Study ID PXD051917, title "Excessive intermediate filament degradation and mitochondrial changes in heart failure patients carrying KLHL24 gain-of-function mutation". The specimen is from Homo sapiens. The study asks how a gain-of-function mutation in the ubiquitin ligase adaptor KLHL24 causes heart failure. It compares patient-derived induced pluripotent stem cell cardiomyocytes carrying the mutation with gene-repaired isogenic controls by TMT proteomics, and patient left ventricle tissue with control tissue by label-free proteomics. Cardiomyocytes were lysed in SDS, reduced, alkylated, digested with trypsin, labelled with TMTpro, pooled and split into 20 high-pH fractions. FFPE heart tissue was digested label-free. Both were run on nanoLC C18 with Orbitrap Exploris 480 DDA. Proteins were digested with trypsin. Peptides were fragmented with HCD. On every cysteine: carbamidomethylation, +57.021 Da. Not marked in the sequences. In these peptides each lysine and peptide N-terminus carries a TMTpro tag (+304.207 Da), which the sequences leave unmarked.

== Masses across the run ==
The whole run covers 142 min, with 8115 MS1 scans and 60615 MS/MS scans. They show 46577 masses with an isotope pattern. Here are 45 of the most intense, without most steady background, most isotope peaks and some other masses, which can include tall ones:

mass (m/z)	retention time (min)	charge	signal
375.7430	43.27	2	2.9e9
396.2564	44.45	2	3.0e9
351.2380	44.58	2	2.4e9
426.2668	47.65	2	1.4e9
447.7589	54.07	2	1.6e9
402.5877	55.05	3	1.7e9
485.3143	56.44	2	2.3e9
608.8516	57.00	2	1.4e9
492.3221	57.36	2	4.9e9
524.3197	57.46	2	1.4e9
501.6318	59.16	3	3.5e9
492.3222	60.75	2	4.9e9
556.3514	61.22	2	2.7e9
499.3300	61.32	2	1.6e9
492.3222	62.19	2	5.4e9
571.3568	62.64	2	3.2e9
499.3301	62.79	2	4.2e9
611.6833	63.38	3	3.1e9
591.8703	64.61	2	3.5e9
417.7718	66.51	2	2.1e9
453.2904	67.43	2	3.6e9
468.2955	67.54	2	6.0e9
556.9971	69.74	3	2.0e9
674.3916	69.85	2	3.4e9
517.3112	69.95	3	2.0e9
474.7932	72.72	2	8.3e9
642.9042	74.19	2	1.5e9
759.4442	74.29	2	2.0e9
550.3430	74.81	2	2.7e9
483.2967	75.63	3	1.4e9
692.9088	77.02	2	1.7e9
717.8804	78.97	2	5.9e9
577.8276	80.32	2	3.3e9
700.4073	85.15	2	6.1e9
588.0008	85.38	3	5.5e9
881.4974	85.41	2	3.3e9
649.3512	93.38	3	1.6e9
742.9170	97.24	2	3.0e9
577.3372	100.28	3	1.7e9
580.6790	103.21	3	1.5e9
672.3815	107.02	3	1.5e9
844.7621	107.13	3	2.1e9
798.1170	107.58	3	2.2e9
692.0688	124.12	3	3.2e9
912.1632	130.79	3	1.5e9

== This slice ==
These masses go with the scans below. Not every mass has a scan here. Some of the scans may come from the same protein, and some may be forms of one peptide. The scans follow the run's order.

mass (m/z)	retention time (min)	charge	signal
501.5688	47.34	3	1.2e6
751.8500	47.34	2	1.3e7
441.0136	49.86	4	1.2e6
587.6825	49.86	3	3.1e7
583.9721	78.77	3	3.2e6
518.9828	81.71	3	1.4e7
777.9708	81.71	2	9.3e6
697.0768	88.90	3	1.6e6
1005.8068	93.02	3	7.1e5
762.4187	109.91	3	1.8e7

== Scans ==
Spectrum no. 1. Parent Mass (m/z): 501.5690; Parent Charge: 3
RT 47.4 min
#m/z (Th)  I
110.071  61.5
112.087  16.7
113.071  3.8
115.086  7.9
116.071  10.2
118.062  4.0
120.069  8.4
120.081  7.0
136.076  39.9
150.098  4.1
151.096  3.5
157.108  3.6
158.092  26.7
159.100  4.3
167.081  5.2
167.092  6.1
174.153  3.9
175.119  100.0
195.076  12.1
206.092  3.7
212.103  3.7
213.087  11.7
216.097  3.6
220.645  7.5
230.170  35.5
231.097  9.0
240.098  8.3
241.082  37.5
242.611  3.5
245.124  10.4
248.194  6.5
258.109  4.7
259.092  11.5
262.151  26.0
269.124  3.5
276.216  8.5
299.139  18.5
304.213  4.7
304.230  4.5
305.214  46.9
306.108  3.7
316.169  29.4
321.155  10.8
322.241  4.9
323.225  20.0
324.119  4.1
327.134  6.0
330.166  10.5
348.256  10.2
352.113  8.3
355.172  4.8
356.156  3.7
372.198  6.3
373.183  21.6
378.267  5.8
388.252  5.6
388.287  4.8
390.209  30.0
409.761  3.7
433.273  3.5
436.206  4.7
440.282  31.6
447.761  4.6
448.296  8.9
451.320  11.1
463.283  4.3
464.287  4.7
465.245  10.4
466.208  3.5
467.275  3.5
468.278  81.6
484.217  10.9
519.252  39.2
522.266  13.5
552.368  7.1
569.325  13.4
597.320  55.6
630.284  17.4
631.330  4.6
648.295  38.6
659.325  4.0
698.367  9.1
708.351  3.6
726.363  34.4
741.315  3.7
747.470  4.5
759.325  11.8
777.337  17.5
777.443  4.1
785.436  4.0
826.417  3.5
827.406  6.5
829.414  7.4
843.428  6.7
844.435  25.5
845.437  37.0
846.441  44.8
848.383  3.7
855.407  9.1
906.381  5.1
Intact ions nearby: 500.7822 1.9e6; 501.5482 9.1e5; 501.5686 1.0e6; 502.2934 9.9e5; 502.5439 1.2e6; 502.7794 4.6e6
Potential peptides:
- YEEEEEQSR, very strong, 99%
Identified fragments: y1 175.119, y2 262.151, y3 390.209, y4 519.252, y5 648.295, y6 777.337, y7 906.381, b1 468.278, b2 597.320, b3 726.363, b4 855.407, y1-H2O 157.108, y1-NH3 158.092, y2-NH3 245.124, y3-H2O 372.198, y3-NH3 373.183, y5-H2O 630.284, y6-H2O 759.325, b3-H2O 708.351, a1 440.282, a2 569.325, a3 698.367, a4 827.406, int. QS 216.097, int. EE-CO 231.097, int. EQ-H2O 240.098, int. EE-H2O 241.082, int. EQ 258.109, int. EE 259.092, imm. R-NH3 112.087, imm. Y 136.076, tag ion 305.214

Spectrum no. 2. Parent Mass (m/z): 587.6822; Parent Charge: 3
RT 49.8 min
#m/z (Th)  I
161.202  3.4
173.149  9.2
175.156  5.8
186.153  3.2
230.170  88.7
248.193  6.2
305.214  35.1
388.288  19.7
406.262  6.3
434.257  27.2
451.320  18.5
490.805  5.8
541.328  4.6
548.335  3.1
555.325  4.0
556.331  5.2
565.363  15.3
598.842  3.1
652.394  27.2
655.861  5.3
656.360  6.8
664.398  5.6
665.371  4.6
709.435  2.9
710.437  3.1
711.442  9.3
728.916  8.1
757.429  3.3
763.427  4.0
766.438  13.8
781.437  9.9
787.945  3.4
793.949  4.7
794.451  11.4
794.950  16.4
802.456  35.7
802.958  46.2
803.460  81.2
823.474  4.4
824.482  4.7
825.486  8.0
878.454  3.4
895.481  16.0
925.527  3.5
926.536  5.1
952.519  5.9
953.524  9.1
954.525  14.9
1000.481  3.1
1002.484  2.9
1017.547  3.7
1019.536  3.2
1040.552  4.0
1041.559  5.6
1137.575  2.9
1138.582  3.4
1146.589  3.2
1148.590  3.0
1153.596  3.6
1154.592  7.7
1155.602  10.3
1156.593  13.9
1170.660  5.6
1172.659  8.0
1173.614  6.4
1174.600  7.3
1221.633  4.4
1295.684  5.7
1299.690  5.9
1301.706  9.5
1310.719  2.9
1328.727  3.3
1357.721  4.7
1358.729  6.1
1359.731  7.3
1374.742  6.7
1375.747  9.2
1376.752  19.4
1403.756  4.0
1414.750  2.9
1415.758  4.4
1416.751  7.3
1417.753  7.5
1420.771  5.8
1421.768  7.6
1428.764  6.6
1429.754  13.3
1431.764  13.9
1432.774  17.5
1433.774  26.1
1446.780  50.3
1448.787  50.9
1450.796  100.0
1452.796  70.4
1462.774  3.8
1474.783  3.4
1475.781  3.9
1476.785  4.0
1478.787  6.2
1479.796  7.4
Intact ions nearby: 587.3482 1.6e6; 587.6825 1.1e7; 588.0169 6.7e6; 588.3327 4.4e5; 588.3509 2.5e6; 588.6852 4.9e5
Potential peptides:
- EKNESNK, strong, 90%
Identified fragments: y1 451.320, y2 565.363, y3 652.394, y4 781.437, y5 895.481, y6++ 664.398, b1 434.257, b3++ 490.805, b4++ 555.325, b5++ 598.842, b6 1310.719, b6++ 655.861, y2-NH3 548.335, y4-H2O 763.427, y5-NH3 878.454, a1 406.262, tag ion 305.214, b6++ M+1 656.360

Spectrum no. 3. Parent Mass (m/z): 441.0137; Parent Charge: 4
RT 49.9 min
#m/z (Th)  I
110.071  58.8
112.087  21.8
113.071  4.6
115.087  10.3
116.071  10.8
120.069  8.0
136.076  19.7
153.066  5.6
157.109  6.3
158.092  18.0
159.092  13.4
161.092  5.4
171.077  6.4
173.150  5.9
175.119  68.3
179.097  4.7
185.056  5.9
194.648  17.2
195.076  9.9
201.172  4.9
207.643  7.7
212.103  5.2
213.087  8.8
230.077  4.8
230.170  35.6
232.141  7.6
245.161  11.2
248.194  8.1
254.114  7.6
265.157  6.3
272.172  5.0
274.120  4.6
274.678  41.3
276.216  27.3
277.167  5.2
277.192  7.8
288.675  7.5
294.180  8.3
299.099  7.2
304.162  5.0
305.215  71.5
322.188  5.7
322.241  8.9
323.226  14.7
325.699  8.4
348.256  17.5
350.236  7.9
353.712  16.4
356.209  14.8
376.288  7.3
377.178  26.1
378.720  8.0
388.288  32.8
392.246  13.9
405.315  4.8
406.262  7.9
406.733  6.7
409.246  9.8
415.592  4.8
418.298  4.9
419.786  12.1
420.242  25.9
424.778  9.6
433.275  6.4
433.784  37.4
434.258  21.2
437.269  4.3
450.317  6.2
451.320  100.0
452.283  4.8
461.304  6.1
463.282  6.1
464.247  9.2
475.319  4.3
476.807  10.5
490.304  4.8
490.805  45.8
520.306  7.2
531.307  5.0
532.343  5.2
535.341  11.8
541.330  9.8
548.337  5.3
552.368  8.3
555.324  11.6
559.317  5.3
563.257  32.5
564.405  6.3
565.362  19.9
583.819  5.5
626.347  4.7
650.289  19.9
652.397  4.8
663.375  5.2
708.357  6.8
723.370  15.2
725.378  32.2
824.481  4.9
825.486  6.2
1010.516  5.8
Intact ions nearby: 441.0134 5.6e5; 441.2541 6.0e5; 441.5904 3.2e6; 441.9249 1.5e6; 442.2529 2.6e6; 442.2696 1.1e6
The same neutral mass as scan 2, at another charge and at about the same time. Recurring here: that scan's b1, b3++, b4++, y1, y2 and y3.
Potential peptides:
- EKNESNK, very strong, 99%
Identified fragments: y1 451.320, y2 565.362, y3 652.397, b1 434.258, b2++ 433.784, b3++ 490.805, b4++ 555.324, y2-NH3 548.337, b2-H2O++ 424.778, a1 406.262, tag ion 305.215

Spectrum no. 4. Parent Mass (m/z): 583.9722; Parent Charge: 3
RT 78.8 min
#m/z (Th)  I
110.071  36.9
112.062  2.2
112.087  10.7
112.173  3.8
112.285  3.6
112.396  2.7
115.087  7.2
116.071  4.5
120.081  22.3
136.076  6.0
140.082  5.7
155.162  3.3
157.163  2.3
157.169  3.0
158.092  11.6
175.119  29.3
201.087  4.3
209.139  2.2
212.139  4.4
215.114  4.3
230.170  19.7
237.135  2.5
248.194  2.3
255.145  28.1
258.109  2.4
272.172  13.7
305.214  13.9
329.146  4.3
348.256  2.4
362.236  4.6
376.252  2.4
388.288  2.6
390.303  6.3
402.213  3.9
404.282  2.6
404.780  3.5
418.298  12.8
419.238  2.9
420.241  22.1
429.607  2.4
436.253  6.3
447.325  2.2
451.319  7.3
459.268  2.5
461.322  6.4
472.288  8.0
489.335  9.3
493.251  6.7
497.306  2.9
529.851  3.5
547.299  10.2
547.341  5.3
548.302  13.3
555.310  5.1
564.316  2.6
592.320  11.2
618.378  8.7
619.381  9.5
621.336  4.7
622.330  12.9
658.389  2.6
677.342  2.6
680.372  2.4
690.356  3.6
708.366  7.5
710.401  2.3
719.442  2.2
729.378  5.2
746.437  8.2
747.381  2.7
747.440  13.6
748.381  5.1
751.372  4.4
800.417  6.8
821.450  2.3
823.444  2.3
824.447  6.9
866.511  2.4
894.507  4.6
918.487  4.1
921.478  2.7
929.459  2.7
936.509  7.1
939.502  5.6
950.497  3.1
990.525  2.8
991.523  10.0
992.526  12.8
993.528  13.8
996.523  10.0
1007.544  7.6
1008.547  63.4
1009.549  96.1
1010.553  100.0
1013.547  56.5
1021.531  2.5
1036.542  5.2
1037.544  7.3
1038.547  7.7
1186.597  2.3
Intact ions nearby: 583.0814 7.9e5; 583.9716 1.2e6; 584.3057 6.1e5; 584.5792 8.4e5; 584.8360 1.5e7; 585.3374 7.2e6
Potential peptides:
- MQGSLEAHVNGFR, very strong, 99%
Identified fragments: y1 175.119, y4 493.251, y5 592.320, y6 729.378, y7 800.417, y8 929.459, y11 1186.597, b1 436.253, b2 564.316, b3 621.336, b4 708.366, b5 821.450, b6 950.497, b7 1021.531, y1-NH3 158.092, b4-H2O 690.356, b10-H2O++ 677.342, a4 680.372, imm. H 110.071, imm. R-NH3 112.087, imm. F 120.081, tag ion 305.214
Probably co-isolated: LAEQFPR (2+, m/z 582.84): y2 272.172, y3 419.238, b2 489.335, y4 547.299, b3 618.378, b4 746.437, y6 747.381

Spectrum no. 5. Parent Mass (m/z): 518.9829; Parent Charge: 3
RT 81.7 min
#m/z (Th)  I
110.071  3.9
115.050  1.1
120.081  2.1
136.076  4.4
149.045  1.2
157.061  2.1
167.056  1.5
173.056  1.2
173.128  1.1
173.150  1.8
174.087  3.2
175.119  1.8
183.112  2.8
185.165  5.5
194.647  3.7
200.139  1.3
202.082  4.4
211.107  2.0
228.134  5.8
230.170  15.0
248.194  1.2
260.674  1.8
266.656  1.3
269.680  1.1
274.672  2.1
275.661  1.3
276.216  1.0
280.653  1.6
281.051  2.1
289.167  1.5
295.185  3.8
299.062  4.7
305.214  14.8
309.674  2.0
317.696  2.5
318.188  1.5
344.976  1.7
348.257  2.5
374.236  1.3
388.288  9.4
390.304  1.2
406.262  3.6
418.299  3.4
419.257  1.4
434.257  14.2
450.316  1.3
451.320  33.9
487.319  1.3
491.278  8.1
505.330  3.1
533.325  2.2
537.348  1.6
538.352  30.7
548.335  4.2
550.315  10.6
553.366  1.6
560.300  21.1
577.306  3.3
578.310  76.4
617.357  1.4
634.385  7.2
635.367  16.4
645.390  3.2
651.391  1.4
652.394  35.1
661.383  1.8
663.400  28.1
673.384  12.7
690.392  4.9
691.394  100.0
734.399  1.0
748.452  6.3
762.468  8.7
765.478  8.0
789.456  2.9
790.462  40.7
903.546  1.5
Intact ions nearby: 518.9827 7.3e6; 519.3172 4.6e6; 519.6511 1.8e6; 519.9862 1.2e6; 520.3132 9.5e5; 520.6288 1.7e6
Potential peptides:
- EGSLVINSK, very strong, 99%
Identified fragments: y1 451.320, y2 538.352, y2++ 269.680, y3 652.394, y4 765.478, b1 434.257, b2 491.278, b3 578.310, b4 691.394, b5 790.462, b6 903.546, y2-H2O++ 260.674, y3-H2O 634.385, y3-NH3 635.367, y3-H2O++ 317.696, y3-NH3++ 318.188, y4-NH3 748.452, y4-H2O++ 374.236, b3-H2O 560.300, b4-H2O 673.384, a1 406.262, a3 550.315, a4 663.400, a5 762.468, int. NS-CO 174.087, int. IN-CO 200.139, int. NS 202.082, int. IN 228.134, tag ion 305.214

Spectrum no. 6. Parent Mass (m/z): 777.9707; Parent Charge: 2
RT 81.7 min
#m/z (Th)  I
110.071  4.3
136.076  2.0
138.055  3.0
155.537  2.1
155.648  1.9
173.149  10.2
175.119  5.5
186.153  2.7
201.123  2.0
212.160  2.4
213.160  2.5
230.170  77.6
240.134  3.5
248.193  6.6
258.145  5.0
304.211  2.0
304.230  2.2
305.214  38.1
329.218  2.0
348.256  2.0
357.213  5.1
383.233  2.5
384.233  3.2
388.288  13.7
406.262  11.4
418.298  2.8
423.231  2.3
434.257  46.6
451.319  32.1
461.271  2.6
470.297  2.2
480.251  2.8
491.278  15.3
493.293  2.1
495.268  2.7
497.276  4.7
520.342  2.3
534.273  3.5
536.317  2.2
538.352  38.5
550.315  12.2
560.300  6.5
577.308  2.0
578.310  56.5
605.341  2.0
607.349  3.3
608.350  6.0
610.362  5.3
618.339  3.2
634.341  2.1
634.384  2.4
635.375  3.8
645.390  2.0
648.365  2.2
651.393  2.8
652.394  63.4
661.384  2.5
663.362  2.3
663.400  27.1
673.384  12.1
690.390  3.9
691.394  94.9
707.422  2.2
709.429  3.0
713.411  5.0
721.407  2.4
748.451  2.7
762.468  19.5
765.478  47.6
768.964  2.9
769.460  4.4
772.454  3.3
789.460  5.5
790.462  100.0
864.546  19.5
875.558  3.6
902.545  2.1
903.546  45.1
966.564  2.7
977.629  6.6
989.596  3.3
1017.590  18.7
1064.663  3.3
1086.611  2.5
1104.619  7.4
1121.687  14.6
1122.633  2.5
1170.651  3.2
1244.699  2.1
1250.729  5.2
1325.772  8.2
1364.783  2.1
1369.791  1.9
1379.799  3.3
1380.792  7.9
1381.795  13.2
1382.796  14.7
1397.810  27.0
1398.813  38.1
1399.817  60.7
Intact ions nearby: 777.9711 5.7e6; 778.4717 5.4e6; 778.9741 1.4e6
Same neutral mass as scan 5, at another charge and at about the same time. The peaks in common include that scan's b3, b4, b5, b6, y1, y2, y3 and y4.
Potential peptides:
- EGSLVINSK, very strong, 99%
Identified fragments: y1 451.319, y2 538.352, y3 652.394, y4 765.478, y5 864.546, y6 977.629, y7 1064.663, y8 1121.687, b1 434.257, b2 491.278, b3 578.310, b4 691.394, b5 790.462, b6 903.546, b7 1017.590, b8 1104.619, y2-H2O 520.342, y3-H2O 634.384, y4-NH3 748.451, b3-H2O 560.300, b4-H2O 673.384, b5-H2O 772.454, b8-H2O 1086.611, a1 406.262, a3 550.315, a4 663.400, a5 762.468, a7 989.596, parent-H2O++ 768.964, parent-NH3++ 769.460, int. SL 201.123, int. LV 213.160, int. GSL-H2O 240.134, int. GSL 258.145, int. GSLV 357.213, tag ion 305.214

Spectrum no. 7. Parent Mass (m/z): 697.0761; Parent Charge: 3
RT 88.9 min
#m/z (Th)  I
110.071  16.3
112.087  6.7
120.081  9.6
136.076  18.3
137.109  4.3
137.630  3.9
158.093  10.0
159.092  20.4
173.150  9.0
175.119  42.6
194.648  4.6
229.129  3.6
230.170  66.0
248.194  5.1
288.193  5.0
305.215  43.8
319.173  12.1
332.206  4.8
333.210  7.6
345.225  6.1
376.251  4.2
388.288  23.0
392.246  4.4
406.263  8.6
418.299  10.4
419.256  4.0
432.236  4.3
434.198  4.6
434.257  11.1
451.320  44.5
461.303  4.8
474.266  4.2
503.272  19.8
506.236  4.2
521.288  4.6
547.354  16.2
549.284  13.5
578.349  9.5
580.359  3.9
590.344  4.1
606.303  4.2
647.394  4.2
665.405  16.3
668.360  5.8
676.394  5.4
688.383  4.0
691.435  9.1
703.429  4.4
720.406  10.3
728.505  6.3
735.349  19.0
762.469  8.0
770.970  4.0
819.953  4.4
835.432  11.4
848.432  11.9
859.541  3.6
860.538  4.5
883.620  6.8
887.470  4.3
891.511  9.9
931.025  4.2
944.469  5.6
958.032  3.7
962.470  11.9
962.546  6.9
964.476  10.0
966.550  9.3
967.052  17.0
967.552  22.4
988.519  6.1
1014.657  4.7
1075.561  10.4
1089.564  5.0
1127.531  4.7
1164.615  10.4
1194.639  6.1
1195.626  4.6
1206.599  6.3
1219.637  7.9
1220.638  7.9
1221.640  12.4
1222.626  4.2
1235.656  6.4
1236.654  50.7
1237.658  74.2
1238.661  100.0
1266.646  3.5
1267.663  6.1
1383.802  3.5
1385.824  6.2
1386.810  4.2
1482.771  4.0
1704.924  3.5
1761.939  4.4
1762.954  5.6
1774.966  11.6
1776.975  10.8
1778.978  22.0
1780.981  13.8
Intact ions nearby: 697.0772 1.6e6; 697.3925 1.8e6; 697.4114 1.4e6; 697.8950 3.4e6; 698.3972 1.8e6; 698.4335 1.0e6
Potential peptides:
- EDGELNLMKK, very strong, 99%
Identified fragments: y1 451.320, y2 883.620, y3 1014.657, y8++ 770.970, b1 434.257, b2 549.284, b3 606.303, b4 735.349, b5 848.432, b6 962.470, b7 1075.561, b8 1206.599, b9++ 819.953, b6-H2O 944.469, a1 406.263, a2 521.288, tag ion 305.215

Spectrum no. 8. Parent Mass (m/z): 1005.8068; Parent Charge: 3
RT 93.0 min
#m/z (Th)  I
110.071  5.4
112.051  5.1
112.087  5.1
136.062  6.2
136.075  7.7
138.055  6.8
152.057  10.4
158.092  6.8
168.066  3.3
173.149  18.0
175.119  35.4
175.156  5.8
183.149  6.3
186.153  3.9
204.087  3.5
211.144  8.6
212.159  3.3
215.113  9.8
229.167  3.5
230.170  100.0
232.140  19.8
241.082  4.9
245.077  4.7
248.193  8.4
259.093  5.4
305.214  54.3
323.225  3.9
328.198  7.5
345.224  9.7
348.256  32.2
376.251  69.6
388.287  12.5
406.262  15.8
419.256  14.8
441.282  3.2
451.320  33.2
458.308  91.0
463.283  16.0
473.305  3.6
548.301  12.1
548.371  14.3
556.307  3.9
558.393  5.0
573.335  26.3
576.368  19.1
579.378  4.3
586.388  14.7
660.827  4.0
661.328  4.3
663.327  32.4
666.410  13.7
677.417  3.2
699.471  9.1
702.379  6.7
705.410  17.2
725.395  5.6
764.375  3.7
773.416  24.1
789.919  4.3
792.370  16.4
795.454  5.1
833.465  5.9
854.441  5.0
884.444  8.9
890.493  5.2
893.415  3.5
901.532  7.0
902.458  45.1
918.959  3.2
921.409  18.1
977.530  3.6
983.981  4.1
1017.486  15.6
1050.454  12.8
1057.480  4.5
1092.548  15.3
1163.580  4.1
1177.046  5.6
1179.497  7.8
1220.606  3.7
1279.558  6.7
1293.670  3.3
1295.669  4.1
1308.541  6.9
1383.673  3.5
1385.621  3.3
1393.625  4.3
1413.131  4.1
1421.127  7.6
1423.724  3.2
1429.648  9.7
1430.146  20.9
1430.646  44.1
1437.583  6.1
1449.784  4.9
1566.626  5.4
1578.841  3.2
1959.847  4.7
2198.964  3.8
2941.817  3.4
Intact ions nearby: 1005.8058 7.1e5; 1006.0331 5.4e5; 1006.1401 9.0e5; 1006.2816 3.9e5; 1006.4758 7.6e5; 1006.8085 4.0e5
Potential peptides:
- NEDEEEEEEEKDEAEDLLGR, very strong, 99%
Identified fragments: y1 175.119, y2 232.140, y3 345.224, y4 458.308, y5 573.335, y6 702.379, y7 773.416, y8 902.458, y9 1017.486, y10 1449.784, y10++ 725.395, y11 1578.841, y11++ 789.919, y12++ 854.441, y13++ 918.959, y17++ 1177.046, b1 419.256, b2 548.301, b3 663.327, b4 792.370, b5 921.409, b6 1050.454, b7 1179.497, b8 1308.541, b9 1437.583, b10 1566.626, b12++ 1057.480, b16++ 1279.558, y1-NH3 158.092, y2-NH3 215.113, y3-NH3 328.198, y4-NH3 441.282, y5-NH3 556.307, y8-H2O 884.444, a4 764.375, a5 893.415, imm. R-NH3 112.087, tag ion 305.214

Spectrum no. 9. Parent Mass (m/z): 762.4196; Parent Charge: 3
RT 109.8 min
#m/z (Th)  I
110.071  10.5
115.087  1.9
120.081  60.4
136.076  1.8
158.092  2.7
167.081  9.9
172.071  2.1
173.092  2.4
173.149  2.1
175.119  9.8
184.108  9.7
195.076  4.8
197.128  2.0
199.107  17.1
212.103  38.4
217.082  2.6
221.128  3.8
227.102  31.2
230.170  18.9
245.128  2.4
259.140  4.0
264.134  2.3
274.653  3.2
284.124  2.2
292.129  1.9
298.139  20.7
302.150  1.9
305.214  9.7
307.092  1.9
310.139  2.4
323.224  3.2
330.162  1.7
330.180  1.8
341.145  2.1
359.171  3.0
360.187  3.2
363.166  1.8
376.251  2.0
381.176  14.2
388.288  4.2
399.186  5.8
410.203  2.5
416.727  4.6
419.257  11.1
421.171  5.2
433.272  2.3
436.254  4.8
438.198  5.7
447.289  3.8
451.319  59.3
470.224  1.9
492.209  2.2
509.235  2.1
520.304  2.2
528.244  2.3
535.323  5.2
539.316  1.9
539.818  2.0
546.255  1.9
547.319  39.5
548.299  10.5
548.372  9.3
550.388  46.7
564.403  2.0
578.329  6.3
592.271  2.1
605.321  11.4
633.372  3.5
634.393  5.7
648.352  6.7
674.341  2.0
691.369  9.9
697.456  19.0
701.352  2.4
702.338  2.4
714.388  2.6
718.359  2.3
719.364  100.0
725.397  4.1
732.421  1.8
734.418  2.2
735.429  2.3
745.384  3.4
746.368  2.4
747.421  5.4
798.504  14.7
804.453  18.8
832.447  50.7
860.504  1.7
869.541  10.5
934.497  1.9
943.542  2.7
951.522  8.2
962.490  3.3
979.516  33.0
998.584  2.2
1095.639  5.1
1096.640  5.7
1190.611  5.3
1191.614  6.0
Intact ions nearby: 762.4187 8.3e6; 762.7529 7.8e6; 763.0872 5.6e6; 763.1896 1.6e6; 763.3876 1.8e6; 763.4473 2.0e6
Potential peptides:
- NEGNIFPNPEATFVK, very strong, 99%
Identified fragments: y1 451.319, y2 550.388, y3 697.456, y4 798.504, y5 869.541, y6 998.584, y7 1095.639, b1 419.257, b2 548.299, b3 605.321, b4 719.364, b5 832.447, b6 979.516, b8 1190.611, y7-H2O++ 539.316, b4-H2O 701.352, b4-NH3 702.338, b6-NH3 962.490, a2 520.304, a4 691.369, a5 804.453, a6 951.522, int. GN 172.071, int. AT 173.092, int. PN-CO 184.108, int. PE-CO 199.107, int. PN 212.103, int. PE 227.102, int. FP 245.128, int. PEA 298.139, int. NPE 341.145, int. FPN 359.171, int. PEAT 399.186, int. PNPE 438.198, int. PNPEA 509.235, int. PEATF 546.255, imm. F 120.081, tag ion 305.214, y7-H2O++ M+1 539.818, y7 M+1 1096.640, b8 M+1 1191.614

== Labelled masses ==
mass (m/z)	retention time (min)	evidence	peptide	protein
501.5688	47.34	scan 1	YEEEEEQSR	SUPT16H
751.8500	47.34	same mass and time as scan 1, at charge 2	YEEEEEQSR	SUPT16H
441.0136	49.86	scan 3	EKNESNK	SUPT16H
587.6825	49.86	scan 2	EKNESNK	SUPT16H
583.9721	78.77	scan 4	MQGSLEAHVNGFR	SUPT16H
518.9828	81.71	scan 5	EGSLVINSK	SUPT16H
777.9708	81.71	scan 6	EGSLVINSK	SUPT16H
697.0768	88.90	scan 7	EDGELNLMKK	SUPT16H
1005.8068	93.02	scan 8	NEDEEEEEEEKDEAEDLLGR	SUPT16H
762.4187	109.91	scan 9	NEGNIFPNPEATFVK	SUPT16H

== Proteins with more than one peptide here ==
- Scans 1, 2, 3, 4, 5, 6, 7, 8 and 9: 7 peptides of FACT complex subunit SPT16 (SUPT16H, Q9Y5B9). These scans cover residues 109-115, 176-185, 358-366, 434-453, 582-596, 676-688 and 1006-1014 of its 1047 residues.